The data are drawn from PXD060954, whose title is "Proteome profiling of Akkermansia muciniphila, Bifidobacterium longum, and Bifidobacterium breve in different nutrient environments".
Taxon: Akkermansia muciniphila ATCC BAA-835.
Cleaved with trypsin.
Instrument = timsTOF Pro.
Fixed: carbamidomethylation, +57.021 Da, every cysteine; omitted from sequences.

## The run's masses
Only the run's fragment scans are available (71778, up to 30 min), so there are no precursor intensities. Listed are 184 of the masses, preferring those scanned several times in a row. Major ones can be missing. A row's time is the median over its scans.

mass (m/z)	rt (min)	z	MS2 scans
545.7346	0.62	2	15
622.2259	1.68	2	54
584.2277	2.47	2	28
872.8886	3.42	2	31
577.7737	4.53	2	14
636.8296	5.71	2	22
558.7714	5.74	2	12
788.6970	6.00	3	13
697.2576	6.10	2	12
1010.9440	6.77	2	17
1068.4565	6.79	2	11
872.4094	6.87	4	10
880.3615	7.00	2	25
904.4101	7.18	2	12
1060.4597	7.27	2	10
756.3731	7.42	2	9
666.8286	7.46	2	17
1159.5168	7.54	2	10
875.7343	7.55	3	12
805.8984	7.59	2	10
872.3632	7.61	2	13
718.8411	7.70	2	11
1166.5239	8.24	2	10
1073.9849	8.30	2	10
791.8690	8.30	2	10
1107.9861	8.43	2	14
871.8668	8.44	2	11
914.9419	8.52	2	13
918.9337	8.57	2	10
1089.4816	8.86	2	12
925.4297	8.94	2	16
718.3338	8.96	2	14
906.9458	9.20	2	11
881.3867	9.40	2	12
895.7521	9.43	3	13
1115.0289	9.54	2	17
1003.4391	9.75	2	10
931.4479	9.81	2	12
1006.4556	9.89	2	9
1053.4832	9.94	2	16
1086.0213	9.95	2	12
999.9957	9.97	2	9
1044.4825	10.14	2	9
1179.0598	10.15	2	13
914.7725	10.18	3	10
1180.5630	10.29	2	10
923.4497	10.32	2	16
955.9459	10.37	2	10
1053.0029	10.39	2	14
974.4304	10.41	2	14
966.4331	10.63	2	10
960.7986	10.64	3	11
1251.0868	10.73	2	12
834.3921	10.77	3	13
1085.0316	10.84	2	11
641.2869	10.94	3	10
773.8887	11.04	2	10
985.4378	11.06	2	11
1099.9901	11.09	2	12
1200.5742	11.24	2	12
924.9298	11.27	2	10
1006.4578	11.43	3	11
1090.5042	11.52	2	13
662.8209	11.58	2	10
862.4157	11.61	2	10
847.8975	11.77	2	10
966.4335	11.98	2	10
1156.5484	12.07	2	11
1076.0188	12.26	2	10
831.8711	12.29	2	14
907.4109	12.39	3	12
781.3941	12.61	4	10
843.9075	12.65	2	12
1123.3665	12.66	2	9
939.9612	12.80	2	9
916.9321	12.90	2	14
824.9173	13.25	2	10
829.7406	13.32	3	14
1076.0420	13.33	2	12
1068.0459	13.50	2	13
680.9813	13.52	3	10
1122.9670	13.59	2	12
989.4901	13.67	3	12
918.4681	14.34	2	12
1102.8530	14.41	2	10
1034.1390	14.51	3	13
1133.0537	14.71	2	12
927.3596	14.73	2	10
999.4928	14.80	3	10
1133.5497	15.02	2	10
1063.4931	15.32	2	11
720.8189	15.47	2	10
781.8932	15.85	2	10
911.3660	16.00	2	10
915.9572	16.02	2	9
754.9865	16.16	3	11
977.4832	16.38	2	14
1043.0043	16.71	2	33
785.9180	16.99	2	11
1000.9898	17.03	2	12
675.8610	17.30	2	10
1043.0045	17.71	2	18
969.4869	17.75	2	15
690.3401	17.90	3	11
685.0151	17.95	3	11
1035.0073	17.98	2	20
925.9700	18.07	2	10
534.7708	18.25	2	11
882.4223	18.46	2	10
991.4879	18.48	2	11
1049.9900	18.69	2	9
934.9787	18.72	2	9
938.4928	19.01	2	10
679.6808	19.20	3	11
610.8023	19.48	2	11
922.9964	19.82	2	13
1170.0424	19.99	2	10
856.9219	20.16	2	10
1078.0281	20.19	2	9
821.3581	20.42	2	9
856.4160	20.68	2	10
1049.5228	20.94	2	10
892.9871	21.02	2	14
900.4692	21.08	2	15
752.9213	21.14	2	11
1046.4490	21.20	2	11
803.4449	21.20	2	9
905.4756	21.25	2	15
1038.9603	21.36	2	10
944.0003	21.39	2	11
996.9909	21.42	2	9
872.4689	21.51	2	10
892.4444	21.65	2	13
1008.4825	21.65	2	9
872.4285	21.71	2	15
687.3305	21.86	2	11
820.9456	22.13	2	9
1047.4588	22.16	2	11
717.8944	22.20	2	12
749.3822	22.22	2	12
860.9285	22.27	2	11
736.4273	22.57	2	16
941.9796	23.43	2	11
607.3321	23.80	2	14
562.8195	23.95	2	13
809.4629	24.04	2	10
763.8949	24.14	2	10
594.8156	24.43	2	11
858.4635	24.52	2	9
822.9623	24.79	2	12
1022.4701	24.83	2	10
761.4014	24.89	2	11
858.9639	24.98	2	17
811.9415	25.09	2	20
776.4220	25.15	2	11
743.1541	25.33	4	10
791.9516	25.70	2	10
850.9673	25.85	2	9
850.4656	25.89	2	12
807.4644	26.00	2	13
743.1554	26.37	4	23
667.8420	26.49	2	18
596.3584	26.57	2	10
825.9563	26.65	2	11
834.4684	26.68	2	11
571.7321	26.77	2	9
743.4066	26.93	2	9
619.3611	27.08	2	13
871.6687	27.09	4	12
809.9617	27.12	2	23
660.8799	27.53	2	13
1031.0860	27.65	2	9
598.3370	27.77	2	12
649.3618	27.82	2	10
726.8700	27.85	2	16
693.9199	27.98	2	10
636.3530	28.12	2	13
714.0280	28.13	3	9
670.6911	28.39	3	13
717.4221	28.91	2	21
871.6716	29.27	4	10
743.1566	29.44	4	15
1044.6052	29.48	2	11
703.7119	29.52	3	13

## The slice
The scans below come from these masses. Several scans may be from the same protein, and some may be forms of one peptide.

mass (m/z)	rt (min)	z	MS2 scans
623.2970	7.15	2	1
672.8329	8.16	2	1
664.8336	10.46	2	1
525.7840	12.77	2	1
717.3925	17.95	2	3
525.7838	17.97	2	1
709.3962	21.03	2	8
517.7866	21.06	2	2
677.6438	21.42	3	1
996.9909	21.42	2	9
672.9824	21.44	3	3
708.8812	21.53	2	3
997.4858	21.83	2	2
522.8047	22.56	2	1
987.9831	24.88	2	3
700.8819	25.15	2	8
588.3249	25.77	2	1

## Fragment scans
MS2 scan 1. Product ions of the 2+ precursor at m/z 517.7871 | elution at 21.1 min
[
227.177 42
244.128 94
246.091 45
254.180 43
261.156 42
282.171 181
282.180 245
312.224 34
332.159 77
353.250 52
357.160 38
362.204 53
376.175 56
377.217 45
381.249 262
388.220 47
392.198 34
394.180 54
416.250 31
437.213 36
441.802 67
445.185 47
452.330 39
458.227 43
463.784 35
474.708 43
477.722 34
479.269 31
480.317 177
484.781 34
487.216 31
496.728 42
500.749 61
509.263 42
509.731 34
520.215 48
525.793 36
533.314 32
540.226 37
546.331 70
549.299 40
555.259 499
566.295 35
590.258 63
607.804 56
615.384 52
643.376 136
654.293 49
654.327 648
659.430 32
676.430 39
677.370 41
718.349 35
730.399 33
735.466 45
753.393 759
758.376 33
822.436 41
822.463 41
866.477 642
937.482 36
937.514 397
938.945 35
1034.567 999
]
Suggested sequence: PAIVVYMNK (almost certain, 99%)
Peaks accounted for: 244.13 y(2)-17, 246.09 internal MN, 261.16 y(2), 282.18 b(3), 362.20 internal VVY, 381.25 b(4), 392.20 y(3), 394.18 internal VYM, 480.32 b(5), 555.26 y(4), 615.38 a(6), 643.38 b(6), 654.33 y(5), 753.39 y(6), 866.48 y(7), 937.51 y(8), 1034.57 precursor

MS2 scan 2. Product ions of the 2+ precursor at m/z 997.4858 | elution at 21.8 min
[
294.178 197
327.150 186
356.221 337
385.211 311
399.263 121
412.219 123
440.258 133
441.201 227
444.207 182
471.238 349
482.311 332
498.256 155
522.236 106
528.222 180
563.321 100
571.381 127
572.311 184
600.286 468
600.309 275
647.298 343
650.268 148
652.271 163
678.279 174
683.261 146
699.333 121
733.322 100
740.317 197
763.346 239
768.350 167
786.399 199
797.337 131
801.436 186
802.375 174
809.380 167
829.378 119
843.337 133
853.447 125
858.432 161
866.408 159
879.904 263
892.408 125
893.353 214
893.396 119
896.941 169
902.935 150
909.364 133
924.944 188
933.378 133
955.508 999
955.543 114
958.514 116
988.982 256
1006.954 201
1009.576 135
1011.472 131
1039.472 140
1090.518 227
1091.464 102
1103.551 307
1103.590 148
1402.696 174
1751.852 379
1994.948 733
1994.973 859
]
Suggested sequence: ELLN[Deamidated]EYEFPGDDTPIIK (almost certain, 98%)
Peaks accounted for: 356.22 b(3), 471.24 b(4), 571.38 y(5), 600.29 b(5), 763.35 b(6), 801.44 y(7), 892.41 b(7), 955.51 y(9), 988.98 precursor-17^2, 1011.47 a(8), 1039.47 b(8), 1751.85 y(15)

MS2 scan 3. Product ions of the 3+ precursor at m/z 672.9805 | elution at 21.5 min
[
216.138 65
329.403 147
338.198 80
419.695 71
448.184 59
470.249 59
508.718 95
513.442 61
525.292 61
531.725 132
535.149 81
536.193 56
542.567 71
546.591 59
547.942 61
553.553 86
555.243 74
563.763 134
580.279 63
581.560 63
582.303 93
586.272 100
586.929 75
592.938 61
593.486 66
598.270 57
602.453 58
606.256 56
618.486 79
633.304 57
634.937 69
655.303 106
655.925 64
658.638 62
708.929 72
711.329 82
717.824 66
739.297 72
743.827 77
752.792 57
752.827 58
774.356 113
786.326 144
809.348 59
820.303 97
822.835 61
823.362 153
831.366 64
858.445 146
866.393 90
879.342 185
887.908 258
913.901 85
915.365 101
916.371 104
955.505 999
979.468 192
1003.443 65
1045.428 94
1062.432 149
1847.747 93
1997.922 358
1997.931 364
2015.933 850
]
Suggested sequence: ELLNEYEFPGDDTPIIK plus an aluminium ion in place of three protons (+23.958 Da), site not determined (about even, 40%)
Peaks accounted for: 786.33 b(6), 831.37 y(14)^2, 887.91 y(15)^2, 915.37 b(7), 916.37 b(7) iso1, 955.51 y(9), 1062.43 b(8)

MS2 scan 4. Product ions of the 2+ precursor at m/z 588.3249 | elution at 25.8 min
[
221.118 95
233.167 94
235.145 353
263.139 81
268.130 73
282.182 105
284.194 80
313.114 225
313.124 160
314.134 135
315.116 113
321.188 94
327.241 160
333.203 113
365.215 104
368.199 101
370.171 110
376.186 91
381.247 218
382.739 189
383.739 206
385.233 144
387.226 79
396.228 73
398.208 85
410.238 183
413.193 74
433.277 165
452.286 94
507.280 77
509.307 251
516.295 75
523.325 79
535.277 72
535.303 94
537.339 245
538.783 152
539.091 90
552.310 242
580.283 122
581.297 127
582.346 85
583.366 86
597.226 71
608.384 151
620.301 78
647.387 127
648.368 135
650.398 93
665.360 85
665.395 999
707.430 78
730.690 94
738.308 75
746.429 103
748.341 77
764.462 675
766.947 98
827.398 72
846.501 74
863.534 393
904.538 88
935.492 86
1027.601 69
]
Suggested sequence: QVGVPAIVVYM (more likely than not, 70%)
Peaks accounted for: 268.13 b(3)-17, 282.18 internal PAI, 284.19 internal AIV, 313.12 y(2), 381.25 internal VPAI, 535.28 b(6)-17, 552.31 b(6), 647.39 b(7)-18, 648.37 b(7)-17, 665.40 b(7), 764.46 b(8), 846.50 b(9)-17, 863.53 b(9)

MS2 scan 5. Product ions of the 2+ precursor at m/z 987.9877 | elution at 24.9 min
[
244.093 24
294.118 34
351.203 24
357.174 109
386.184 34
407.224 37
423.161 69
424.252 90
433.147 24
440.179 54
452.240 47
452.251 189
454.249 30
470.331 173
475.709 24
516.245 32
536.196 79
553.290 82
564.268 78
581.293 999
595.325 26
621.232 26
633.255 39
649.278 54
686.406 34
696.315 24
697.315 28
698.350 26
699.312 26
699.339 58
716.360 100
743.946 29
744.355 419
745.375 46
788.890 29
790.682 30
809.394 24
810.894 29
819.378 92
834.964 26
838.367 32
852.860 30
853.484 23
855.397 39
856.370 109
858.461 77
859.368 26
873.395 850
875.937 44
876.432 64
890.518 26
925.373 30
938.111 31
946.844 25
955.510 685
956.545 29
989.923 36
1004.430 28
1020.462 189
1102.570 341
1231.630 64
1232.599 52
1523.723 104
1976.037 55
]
Relative to scan 2, this peptide measures about 19.00 Da lighter. Shared peaks include that scan's y(9). Moved by the same mass: that scan's b(4) to 452.25, b(5) to 581.29, b(6) to 744.36, b(7) to 873.40, b(8) to 1020.46.
Suggested sequence: [Glu->pyro-Glu]-ELLNEYEFPGDDTPIIK (more likely than not, 75%)
Peaks accounted for: 244.09 internal NE, 357.17 internal LNE, 424.25 a(4), 440.18 internal YEF, 452.25 b(4), 470.33 y(4), 536.20 internal NEYE, 564.27 b(5)-17, 581.29 b(5), 686.41 y(6), 716.36 a(6), 744.36 b(6), 819.38 y(14)^2, 855.40 b(7)-18, 856.37 b(7)-17, 858.46 y(8), 873.40 b(7), 875.94 y(15)^2, 876.43 y(15)^2 iso1, 955.51 y(9), 1020.46 b(8), 1102.57 y(10), 1231.63 y(11), 1523.72 y(13)

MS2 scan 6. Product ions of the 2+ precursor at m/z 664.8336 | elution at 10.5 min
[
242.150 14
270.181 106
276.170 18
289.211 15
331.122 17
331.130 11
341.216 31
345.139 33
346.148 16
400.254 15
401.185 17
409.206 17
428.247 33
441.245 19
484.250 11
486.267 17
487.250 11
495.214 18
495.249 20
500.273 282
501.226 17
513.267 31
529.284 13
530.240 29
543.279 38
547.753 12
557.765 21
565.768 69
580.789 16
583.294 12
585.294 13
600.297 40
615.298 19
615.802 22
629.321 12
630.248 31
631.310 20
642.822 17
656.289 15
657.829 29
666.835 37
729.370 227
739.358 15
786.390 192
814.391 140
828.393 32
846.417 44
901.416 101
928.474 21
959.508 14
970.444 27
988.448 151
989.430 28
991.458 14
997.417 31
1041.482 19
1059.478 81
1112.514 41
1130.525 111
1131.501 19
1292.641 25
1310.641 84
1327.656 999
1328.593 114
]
Suggested sequence: VVAASDGPMPQTR (almost certain, 99%)
Peaks accounted for: 242.15 internal VAA, 270.18 b(3), 276.17 y(2), 331.12 internal ASDG, 341.22 b(4), 345.14 internal AASD, 400.25 a(5), 428.25 b(5), 484.25 y(4)-17, 530.24 y(10)^2, 543.28 b(6), 565.77 y(11)^2, 600.30 b(7), 615.30 y(12)^2, 615.80 y(12)^2 iso1, 729.37 y(6), 786.39 y(7), 828.39 b(9), 901.42 y(8), 970.44 y(9)-18, 988.45 y(9), 1041.48 y(10)-18, 1059.48 y(10), 1112.51 y(11)-18, 1130.53 y(11)

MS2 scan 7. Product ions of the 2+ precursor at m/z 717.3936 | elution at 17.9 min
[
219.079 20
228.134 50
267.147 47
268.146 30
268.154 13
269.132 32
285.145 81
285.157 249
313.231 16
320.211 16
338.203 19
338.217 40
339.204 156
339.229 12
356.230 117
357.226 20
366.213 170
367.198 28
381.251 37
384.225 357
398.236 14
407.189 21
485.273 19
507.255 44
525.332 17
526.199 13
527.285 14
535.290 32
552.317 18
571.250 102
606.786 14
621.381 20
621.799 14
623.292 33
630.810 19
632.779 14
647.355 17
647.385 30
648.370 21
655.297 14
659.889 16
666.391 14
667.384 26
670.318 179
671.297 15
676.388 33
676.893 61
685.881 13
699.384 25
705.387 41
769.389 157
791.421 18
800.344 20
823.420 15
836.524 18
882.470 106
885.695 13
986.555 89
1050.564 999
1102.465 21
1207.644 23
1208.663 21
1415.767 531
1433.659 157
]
Suggested sequence: QVGVPAIVVYM[Oxidation]NK (almost certain, 99%)
Peaks accounted for: 228.13 b(2), 267.15 b(3)-18, 285.16 b(3), 356.23 a(4), 366.21 b(4)-18, 367.20 b(4)-17, 381.25 internal VPAI, 384.23 b(4), 507.26 y(4)-64, 535.29 b(6)-17, 552.32 b(6), 571.25 y(4), 647.39 b(7)-18, 648.37 b(7)-17, 670.32 y(5), 705.39 y(6)-64, 769.39 y(6), 882.47 y(7), 1050.56 y(9)

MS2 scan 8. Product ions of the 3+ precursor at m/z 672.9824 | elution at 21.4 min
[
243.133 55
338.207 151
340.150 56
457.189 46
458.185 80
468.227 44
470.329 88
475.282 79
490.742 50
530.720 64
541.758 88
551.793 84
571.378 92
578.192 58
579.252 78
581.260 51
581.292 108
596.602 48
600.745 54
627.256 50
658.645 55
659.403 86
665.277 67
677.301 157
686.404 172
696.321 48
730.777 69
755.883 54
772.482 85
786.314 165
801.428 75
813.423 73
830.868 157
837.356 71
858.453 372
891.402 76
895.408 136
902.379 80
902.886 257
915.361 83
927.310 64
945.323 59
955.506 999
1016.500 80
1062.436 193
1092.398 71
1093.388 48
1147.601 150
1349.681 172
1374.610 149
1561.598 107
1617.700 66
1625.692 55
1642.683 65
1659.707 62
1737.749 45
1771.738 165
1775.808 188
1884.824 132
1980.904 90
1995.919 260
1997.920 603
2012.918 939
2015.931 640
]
Against scan 2, this peptide measures about 22.97 Da heavier. The peaks in common include scan 2's y(5), y(7) and y(9). Moved by the same mass: that scan's b(6) to 786.31, b(7) to 915.36, b(8) to 1062.44.
Suggested sequence: ELLNEYEFPGDDTPIIK and an aluminium ion in place of three protons (+23.958 Da), position not fixed by the fragments (highly likely, 90%)
Peaks accounted for: 243.13 b(2), 338.21 b(3)-18, 470.33 y(4), 551.79 y(10)^2, 571.38 y(5), 686.40 y(6), 786.31 b(6), 801.43 y(7), 858.45 y(8), 915.36 b(7), 955.51 y(9), 1062.44 b(8)

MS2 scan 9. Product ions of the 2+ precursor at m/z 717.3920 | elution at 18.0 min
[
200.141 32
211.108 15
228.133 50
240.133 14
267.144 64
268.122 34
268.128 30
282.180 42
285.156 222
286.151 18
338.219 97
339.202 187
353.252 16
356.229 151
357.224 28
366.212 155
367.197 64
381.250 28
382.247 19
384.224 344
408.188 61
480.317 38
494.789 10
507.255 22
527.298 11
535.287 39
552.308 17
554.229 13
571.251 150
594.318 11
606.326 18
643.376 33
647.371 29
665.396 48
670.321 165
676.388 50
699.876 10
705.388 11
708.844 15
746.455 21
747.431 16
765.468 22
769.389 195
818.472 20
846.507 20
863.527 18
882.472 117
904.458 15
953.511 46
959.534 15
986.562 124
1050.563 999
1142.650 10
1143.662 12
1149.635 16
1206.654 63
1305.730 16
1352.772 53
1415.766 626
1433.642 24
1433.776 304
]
Same precursor as scan 7 and at about the same time. Recurring here: that scan's b(3), b(4), b(6), y(4), y(5), y(6), y(7) and y(9).
Suggested sequence: QVGVPAIVVYM[Oxidation]NK (almost certain, 99%)
Peaks accounted for: 200.14 a(2), 211.11 b(2)-17, 228.13 b(2), 267.14 b(3)-18, 268.13 b(3)-17, 282.18 internal PAI, 285.16 b(3), 356.23 a(4), 366.21 b(4)-18, 367.20 b(4)-17, 381.25 internal VPAI, 384.22 b(4), 408.19 y(3), 480.32 internal PAIVV, 507.26 y(4)-64, 535.29 b(6)-17, 552.31 b(6), 554.23 y(4)-17, 571.25 y(4), 606.33 y(5)-64, 643.38 internal PAIVVY, 665.40 b(7), 670.32 y(5), 705.39 y(6)-64, 746.46 b(8)-18, 747.43 b(8)-17, 769.39 y(6), 818.47 y(7)-64, 846.51 b(9)-17, 863.53 b(9), 882.47 y(7), 953.51 y(8), 986.56 y(9)-64, 1050.56 y(9), 1142.65 y(11)-64, 1143.66 y(11)-64 iso1, 1149.64 y(10), 1206.65 y(11), 1305.73 y(12), 1433.78 precursor

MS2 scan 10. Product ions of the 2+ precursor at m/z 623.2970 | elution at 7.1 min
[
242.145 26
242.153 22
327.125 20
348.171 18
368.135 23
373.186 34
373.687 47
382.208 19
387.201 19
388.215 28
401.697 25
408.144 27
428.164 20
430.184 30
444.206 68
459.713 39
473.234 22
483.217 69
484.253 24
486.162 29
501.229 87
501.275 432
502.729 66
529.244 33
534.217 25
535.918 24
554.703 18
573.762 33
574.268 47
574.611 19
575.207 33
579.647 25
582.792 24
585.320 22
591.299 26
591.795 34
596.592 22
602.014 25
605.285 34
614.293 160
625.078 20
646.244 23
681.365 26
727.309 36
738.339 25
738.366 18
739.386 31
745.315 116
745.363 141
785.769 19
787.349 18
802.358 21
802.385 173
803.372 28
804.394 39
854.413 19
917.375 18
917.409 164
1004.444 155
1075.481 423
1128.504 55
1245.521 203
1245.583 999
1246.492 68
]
Suggested sequence: VAASDGPM[Oxidation]PQTR (highly likely, 90%); else VAASDGP[Oxidation]MPQTR (less likely, 10%)
Localization is not certain.
Peaks accounted for under the best match: 242.15 b(3), 373.19 y(6)^2, 387.20 y(3)-17, 401.70 y(7)^2, 444.21 b(5), 473.23 a(6), 483.22 b(6)-18, 484.25 y(4)-17, 501.23 b(6), 501.28 y(4), 502.73 y(9)^2, 529.24 y(10)-18^2, 573.76 y(11)^2, 591.30 precursor-64^2, 591.80 precursor-64^2 iso1, 614.29 precursor-18^2, 681.37 y(6)-64, 727.31 b(8)-18, 745.32 b(8), 745.36 y(6), 802.39 y(7), 917.41 y(8), 1004.44 y(9), 1075.48 y(10), 1128.50 y(11)-18, 1245.58 precursor

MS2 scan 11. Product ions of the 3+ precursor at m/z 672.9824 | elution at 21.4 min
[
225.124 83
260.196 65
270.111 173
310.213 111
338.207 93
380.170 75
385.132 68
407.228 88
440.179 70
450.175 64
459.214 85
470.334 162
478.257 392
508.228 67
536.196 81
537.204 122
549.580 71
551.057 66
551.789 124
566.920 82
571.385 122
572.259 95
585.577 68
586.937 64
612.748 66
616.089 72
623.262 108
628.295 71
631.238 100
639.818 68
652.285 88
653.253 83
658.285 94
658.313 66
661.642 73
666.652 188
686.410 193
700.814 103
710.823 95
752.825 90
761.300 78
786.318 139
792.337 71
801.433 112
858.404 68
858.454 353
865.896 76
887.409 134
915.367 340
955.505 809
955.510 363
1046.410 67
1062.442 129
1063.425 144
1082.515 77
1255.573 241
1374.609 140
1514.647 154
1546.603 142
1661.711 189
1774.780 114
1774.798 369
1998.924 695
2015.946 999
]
Same precursor as scan 8 and at about the same time. A modification may sit on another residue here, which would move the fragments between the two sites. Shared peaks include scan 8's b(8), y(4), y(5), y(6), y(7), y(8), y(9) and y(10)^2.
Suggested sequence: ELLNEYEFPGDDTPIIK plus an aluminium ion in place of three protons (+23.958 Da), site not determined (highly likely, 90%)
Peaks accounted for: 225.12 b(2)-18, 260.20 y(2), 338.21 b(3)-18, 385.13 internal PGDD, 470.33 y(4), 478.26 y(9)^2, 551.79 y(10)^2, 571.39 y(5), 628.30 y(11)^2, 686.41 y(6), 700.81 y(12)-18^2, 801.43 y(7), 858.45 y(8), 915.37 b(7), 955.51 y(9), 1062.44 b(8), 1255.57 y(11), 1661.71 y(14), 1774.80 y(15)

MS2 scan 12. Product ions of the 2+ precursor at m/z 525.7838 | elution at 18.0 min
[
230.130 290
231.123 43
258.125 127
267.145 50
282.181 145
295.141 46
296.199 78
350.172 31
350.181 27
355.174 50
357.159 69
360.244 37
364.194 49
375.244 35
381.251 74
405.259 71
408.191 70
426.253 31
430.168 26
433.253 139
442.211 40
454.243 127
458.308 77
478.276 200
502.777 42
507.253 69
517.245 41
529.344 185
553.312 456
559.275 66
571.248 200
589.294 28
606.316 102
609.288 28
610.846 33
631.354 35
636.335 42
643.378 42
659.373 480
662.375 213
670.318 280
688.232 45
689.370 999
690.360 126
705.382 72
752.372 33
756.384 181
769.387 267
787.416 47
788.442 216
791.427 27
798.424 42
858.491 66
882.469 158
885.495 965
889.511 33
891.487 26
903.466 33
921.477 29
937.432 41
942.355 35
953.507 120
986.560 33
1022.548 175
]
Compared with scan 1, this peptide measures about 15.99 Da heavier. The peaks in common include scan 1's b(3), b(4) and b(6). Moved by the same mass: that scan's y(3) to 408.19, y(4) to 571.25, y(5) to 670.32, y(6) to 769.39, y(7) to 882.47.
Suggested sequence: PAIVVYM[Oxidation]NK (almost certain, 99%)
Peaks accounted for: 282.18 b(3), 381.25 b(4), 408.19 y(3), 507.25 y(4)-64, 571.25 y(4), 643.38 b(6), 670.32 y(5), 769.39 y(6), 882.47 y(7), 889.51 y(8)-64, 953.51 y(8)

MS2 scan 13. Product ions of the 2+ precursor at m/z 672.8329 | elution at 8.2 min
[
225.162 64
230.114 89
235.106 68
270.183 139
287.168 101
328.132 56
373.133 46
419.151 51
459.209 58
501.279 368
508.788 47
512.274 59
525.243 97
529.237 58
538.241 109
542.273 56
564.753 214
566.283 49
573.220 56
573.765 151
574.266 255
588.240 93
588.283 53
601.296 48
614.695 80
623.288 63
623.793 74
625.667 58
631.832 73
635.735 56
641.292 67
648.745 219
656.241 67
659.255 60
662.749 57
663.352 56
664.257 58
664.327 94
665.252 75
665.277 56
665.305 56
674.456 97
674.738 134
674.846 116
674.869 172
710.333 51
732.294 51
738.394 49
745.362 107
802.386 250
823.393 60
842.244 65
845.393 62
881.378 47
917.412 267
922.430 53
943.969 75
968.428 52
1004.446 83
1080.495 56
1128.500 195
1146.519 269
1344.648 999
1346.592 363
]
Compared with scan 6, the neutral mass is about 16.00 Da heavier. Shared peaks include scan 6's b(3). Moved by the same mass, divided by the ion's charge: that scan's y(6) to 745.36, y(7) to 802.39, y(8) to 917.41, y(9) to 1004.45, y(10)^2 to 538.24.
Suggested sequence: VVAASDGPM[Oxidation]PQTR (highly likely, 95%)
Peaks accounted for: 230.11 internal AAS, 270.18 b(3), 459.21 y(8)^2, 501.28 y(4), 529.24 y(10)-18^2, 538.24 y(10)^2, 564.75 y(11)-18^2, 573.77 y(11)^2, 623.29 y(12)^2, 623.79 y(12)^2 iso1, 664.33 precursor-17^2, 745.36 y(6), 802.39 y(7), 917.41 y(8), 1004.45 y(9), 1128.50 y(11)-18, 1146.52 y(11), 1344.65 precursor

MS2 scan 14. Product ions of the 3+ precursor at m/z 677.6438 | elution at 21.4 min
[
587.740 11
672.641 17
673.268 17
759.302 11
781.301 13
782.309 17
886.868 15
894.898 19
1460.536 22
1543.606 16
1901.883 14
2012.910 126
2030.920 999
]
Suggested sequence: ELLNEYEFPGDDTPIIK, carrying a calcium ion in place of two protons (+37.947 Da) at an undetermined site (about even, 40%)
Peaks accounted for: 894.90 y(15)^2, 1460.54 b(12), 1543.61 b(13)-18, 1901.88 y(16), 2030.92 precursor

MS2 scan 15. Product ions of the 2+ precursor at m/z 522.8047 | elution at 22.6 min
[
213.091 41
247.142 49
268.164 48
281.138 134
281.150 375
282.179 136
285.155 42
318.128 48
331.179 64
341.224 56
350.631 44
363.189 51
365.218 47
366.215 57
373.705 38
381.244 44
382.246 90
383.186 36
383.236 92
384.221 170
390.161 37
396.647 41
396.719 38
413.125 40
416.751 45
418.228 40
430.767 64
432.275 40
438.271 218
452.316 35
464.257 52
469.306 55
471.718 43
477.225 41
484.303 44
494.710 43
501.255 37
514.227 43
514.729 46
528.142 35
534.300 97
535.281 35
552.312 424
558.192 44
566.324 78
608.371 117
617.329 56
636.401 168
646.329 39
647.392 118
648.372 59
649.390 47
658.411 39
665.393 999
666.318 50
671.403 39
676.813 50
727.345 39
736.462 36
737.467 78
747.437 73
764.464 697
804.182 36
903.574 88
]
Compared with scan 9, this peptide measures about 389.17 Da lighter. Recurring here: scan 9's b(3), b(4), b(6) and b(7). Shifted by that mass: scan 9's y(5) to 281.15 (y(2) here).
Suggested sequence: QVGVPAIVVY (almost certain, 98%)
Peaks accounted for: 268.16 internal VPA, 281.15 y(2), 282.18 internal PAI, 285.16 b(3), 366.22 b(4)-18, 384.22 b(4), 464.26 b(5)-17, 534.30 b(6)-18, 535.28 b(6)-17, 552.31 b(6), 647.39 b(7)-18, 648.37 b(7)-17, 665.39 b(7), 747.44 b(8)-17, 764.46 b(8)

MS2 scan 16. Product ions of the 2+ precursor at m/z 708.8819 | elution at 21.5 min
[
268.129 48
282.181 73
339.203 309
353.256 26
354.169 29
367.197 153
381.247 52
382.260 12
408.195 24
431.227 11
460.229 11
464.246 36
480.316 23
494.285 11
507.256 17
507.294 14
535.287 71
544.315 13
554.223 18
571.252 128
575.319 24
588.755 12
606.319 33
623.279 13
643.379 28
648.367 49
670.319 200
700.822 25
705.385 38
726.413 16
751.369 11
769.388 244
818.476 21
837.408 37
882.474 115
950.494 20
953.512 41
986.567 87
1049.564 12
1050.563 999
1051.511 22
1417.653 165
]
Relative to scan 9, the neutral mass is about 17.02 Da lighter. Shared peaks include scan 9's y(3), y(4), y(5), y(6), y(7), y(8) and y(9). Shifted by that mass: that scan's b(3) to 268.13, b(4) to 367.20, b(6) to 535.29, b(7) to 648.37.
Suggested sequence: [Gln->pyro-Glu]-QVGVPAIVVYM[Oxidation]NK (almost certain, 99%)
Peaks accounted for: 268.13 b(3), 282.18 internal PAI, 339.20 a(4), 367.20 b(4), 381.25 internal VPAI, 408.20 y(3), 464.25 b(5), 480.32 internal PAIVV, 507.26 y(4)-64, 507.29 a(6), 535.29 b(6), 554.22 y(4)-17, 571.25 y(4), 575.32 y(10)^2, 606.32 y(5)-64, 643.38 internal PAIVVY, 648.37 b(7), 670.32 y(5), 769.39 y(6), 818.48 y(7)-64, 882.47 y(7), 953.51 y(8), 986.57 y(9)-64, 1050.56 y(9)

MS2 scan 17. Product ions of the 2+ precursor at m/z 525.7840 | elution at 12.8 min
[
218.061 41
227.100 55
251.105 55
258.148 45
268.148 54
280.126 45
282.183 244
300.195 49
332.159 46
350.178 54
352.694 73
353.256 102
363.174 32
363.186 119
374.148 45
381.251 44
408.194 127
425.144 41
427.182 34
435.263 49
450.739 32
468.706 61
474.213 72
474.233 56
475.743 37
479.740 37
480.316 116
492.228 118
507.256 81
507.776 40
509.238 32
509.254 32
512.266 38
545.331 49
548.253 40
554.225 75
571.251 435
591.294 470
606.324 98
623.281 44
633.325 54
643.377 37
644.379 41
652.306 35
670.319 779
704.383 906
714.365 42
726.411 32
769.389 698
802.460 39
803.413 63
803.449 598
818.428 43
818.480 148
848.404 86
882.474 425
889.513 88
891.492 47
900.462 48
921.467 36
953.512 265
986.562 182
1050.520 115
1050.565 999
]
The same precursor as scan 12, but 5 min earlier. Shared peaks include that scan's b(4), b(6), y(3), y(4), y(5), y(6), y(7) and y(8).
Suggested sequence: PAIVVYM[Oxidation]NK (almost certain, 99%)
Peaks accounted for: 282.18 b(3), 353.26 a(4), 381.25 b(4), 408.19 y(3), 480.32 b(5), 507.26 y(4)-64, 509.24 internal VVYM[Oxidation], 554.23 y(4)-17, 571.25 y(4), 606.32 y(5)-64, 643.38 b(6), 670.32 y(5), 769.39 y(6), 818.48 y(7)-64, 882.47 y(7), 889.51 y(8)-64, 953.51 y(8), 1050.57 precursor

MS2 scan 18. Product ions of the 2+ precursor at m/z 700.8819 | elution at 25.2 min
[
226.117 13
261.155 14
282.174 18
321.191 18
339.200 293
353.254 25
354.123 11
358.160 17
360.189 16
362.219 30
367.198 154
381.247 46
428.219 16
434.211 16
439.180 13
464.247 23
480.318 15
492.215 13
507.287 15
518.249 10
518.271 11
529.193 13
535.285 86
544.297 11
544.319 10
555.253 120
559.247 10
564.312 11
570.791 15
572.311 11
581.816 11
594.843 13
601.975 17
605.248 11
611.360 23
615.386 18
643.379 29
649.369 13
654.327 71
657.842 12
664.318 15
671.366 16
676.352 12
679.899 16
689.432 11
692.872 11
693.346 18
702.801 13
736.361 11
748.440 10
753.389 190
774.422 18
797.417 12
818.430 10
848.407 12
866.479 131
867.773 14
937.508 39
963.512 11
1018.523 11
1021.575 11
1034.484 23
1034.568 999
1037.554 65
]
Compared with scan 16, the neutral mass is about 16.00 Da lighter. The peaks in common include that scan's b(4), b(5) and b(6). Shifted by that mass: that scan's y(4) to 555.25, y(5) to 654.33, y(6) to 753.39, y(7) to 866.48, y(8) to 937.51.
Suggested sequence: [Gln->pyro-Glu]-QVGVPAIVVYMNK (almost certain, 99%)
Peaks accounted for: 261.16 y(2), 339.20 a(4), 367.20 b(4), 381.25 internal VPAI, 464.25 b(5), 480.32 internal PAIVV, 507.29 a(6), 535.29 b(6), 555.25 y(4), 643.38 internal PAIVVY, 654.33 y(5), 736.36 y(6)-17, 753.39 y(6), 866.48 y(7), 937.51 y(8), 1034.57 y(9)

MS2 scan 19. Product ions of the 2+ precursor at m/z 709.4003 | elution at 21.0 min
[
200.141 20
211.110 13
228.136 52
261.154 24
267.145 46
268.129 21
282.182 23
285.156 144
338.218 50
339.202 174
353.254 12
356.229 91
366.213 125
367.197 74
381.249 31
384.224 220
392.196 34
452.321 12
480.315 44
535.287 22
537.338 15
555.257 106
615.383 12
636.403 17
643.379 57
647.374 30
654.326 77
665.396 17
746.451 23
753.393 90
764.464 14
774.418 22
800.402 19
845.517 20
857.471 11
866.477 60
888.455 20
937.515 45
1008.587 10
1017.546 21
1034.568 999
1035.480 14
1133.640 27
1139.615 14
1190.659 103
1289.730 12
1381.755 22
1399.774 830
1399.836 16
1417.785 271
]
Compared with scan 9, the neutral mass is about 15.98 Da lighter. Shared peaks include that scan's b(2), b(3), b(4) and b(7). Shifted by that mass: that scan's y(3) to 392.20, y(4) to 555.26, y(5) to 654.33, y(6) to 753.39, y(7) to 866.48.
Suggested sequence: QVGVPAIVVYMNK (highly likely, 90%)
Peaks accounted for: 200.14 a(2), 211.11 b(2)-17, 228.14 b(2), 261.15 y(2), 267.15 b(3)-18, 268.13 b(3)-17, 282.18 internal PAI, 285.16 b(3), 356.23 a(4), 366.21 b(4)-18, 367.20 b(4)-17, 381.25 internal VPAI, 384.22 b(4), 392.20 y(3), 480.32 internal PAIVV, 535.29 b(6)-17, 555.26 y(4), 643.38 internal PAIVVY, 654.33 y(5), 665.40 b(7), 746.45 b(8)-18, 753.39 y(6), 764.46 b(8), 845.52 b(9)-18, 866.48 y(7), 937.52 y(8), 1008.59 b(10)-18, 1017.55 y(9)-17, 1034.57 y(9), 1133.64 y(10), 1139.62 b(11)-18, 1190.66 y(11), 1289.73 y(12), 1417.79 precursor

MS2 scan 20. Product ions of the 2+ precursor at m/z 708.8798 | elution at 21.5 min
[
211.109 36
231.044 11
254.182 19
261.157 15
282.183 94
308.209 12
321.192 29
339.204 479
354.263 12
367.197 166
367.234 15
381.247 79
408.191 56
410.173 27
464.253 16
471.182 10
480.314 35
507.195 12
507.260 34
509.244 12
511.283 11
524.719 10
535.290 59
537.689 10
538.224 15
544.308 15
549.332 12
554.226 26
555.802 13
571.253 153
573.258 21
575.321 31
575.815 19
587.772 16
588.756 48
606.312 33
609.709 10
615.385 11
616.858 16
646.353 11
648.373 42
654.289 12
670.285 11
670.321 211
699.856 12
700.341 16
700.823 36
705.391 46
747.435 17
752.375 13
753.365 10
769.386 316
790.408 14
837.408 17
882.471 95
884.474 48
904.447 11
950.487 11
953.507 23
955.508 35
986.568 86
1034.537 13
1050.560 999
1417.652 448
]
The same precursor as scan 16 and at about the same time. Recurring here: scan 16's y(3), y(4), y(5), y(6), y(7), y(8), y(9) and y(10)^2.
Suggested sequence: [Gln->pyro-Glu]-QVGVPAIVVYM[Oxidation]NK (almost certain, 99%)
Peaks accounted for: 211.11 b(2), 261.16 y(2), 282.18 internal PAI, 339.20 a(4), 367.20 b(4), 381.25 internal VPAI, 408.19 y(3), 410.17 internal VYM[Oxidation], 464.25 b(5), 480.31 internal PAIVV, 509.24 internal VVYM[Oxidation], 535.29 b(6), 554.23 y(4)-17, 571.25 y(4), 575.32 y(10)^2, 648.37 b(7), 670.32 y(5), 705.39 y(6)-64, 747.44 b(8), 752.38 y(6)-17, 769.39 y(6), 882.47 y(7), 953.51 y(8), 986.57 y(9)-64, 1050.56 y(9)

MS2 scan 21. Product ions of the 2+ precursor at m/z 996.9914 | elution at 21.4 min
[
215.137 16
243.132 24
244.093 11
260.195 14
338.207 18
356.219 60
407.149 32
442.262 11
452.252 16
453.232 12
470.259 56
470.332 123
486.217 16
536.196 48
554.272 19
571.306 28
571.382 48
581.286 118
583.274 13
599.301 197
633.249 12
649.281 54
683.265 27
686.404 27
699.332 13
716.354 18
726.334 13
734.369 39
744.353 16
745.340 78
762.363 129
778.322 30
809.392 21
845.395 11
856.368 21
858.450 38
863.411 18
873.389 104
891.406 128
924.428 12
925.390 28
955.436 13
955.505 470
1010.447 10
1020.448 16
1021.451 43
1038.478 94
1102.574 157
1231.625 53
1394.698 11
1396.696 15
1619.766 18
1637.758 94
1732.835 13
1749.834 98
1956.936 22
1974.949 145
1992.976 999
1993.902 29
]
Against scan 2, the neutral mass is about 0.99 Da lighter. Recurring here: that scan's b(3), y(5) and y(9). Moved by the same mass: scan 2's b(4) to 470.26, b(5) to 599.30, b(6) to 762.36, b(7) to 891.41, b(8) to 1038.48.
Suggested sequence: ELLNEYEFPGDDTPIIK (almost certain, 99%)
Peaks accounted for: 215.14 a(2), 243.13 b(2), 244.09 internal NE, 260.20 y(2), 338.21 b(3)-18, 356.22 b(3), 442.26 a(4), 452.25 b(4)-18, 453.23 b(4)-17, 470.26 b(4), 470.33 y(4), 536.20 internal NEYE, 571.31 a(5), 571.38 y(5), 581.29 b(5)-18, 599.30 b(5), 686.40 y(6), 734.37 a(6), 744.35 b(6)-18, 745.34 b(6)-17, 762.36 b(6), 858.45 y(8), 863.41 a(7), 873.39 b(7)-18, 891.41 b(7), 955.51 y(9), 1021.45 b(8)-17, 1038.48 b(8), 1102.57 y(10), 1231.63 y(11), 1619.77 y(14)-18, 1637.76 y(14), 1732.84 y(15)-18, 1992.98 precursor

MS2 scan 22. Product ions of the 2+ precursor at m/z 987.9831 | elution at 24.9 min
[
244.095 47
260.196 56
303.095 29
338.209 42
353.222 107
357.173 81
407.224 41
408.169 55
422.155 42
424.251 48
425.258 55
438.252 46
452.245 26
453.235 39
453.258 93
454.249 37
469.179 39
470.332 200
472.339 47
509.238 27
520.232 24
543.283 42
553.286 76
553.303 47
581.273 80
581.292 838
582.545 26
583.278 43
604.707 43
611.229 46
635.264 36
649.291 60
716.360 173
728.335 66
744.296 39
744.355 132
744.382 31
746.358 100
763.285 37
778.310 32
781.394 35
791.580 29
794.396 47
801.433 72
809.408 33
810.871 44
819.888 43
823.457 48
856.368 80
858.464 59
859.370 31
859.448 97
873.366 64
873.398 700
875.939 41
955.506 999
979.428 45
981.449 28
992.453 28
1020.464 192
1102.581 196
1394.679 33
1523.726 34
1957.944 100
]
Relative to scan 21, the neutral mass is about 18.02 Da lighter. Recurring here: scan 21's y(2), y(4), y(8), y(9) and y(10). Shifted by that mass: scan 21's b(3) to 338.21, b(4) to 452.25, b(5) to 581.29, b(6) to 744.36, b(7) to 873.40.
Suggested sequence: [Glu->pyro-Glu]-ELLNEYEFPGDDTPIIK (more likely than not, 75%)
Peaks accounted for: 260.20 y(2), 338.21 b(3), 422.16 internal EYE, 452.25 b(4), 470.33 y(4), 543.28 y(10)-17^2, 581.29 b(5), 716.36 a(6), 744.36 b(6), 801.43 y(7), 810.87 y(14)-17^2, 856.37 b(7)-17, 858.46 y(8), 873.40 b(7), 875.94 y(15)^2, 955.51 y(9), 1020.46 b(8), 1102.58 y(10), 1394.68 y(12), 1523.73 y(13)

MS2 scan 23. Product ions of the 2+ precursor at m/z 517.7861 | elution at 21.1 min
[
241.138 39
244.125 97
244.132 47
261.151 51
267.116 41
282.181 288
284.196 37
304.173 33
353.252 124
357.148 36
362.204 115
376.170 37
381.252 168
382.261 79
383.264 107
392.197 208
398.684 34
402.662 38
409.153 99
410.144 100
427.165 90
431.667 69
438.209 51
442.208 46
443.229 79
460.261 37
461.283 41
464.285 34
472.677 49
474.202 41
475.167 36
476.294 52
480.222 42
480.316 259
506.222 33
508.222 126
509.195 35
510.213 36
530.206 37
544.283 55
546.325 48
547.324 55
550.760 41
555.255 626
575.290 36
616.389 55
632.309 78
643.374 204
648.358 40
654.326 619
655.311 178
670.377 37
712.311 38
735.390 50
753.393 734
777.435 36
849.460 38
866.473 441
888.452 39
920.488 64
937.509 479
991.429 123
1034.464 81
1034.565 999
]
Same precursor as scan 1 and at about the same time. Recurring here: that scan's b(6), y(2), y(3), y(4), y(5), y(6), y(7) and y(8).
Suggested sequence: PAIVVYMNK (almost certain, 99%)
Peaks accounted for: 244.13 y(2)-17, 261.15 y(2), 282.18 b(3), 284.20 internal AIV, 353.25 a(4), 362.20 internal VVY, 381.25 b(4), 383.26 internal AIVV, 392.20 y(3), 409.15 internal YMN, 480.32 b(5), 508.22 internal VYMN, 555.26 y(4), 643.37 b(6), 654.33 y(5), 753.39 y(6), 849.46 y(7)-17, 866.47 y(7), 888.45 b(8), 920.49 y(8)-17, 937.51 y(8), 1034.57 precursor

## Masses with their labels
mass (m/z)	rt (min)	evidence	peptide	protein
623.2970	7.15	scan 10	VAASDGPM[Oxidation]PQTR (site uncertain)	tuf
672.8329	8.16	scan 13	VVAASDGPM[Oxidation]PQTR	tuf
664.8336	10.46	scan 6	VVAASDGPMPQTR	tuf
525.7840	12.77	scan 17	PAIVVYM[Oxidation]NK	tuf
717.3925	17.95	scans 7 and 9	QVGVPAIVVYM[Oxidation]NK	tuf
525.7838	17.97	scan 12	PAIVVYM[Oxidation]NK	tuf
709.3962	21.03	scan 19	QVGVPAIVVYMNK	tuf
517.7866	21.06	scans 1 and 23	PAIVVYMNK	tuf
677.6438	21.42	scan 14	ELLNEYEFPGDDTPIIK and a calcium ion in place of two protons (+37.947 Da), position not fixed by the fragments (only a guess)	tuf, if the peptide is right
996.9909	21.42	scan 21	ELLNEYEFPGDDTPIIK	tuf
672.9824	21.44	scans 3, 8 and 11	ELLNEYEFPGDDTPIIK plus an aluminium ion in place of three protons (+23.958 Da), site not determined	tuf
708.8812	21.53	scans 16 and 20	[Gln->pyro-Glu]-QVGVPAIVVYM[Oxidation]NK	tuf
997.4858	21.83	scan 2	ELLN[Deamidated]EYEFPGDDTPIIK	tuf
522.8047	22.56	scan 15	QVGVPAIVVY	tuf
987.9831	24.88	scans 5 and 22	[Glu->pyro-Glu]-ELLNEYEFPGDDTPIIK (uncertain)	tuf, if the peptide is right
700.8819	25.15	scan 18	[Gln->pyro-Glu]-QVGVPAIVVYMNK	tuf
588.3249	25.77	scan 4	QVGVPAIVVYM (uncertain)	tuf, if the peptide is right

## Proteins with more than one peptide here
- Scans 1, 2, 6, 7, 8, 9, 10, 11, 12, 13, 15, 16, 17, 18, 19, 20, 21 and 23: 6 peptides of Elongation factor Tu (tuf, B2UQY9). These scans cover residues 105-117, 125-137 and 156-172 of its 394 residues. Scans 3, 4, 5, 14 and 22 may belong here too.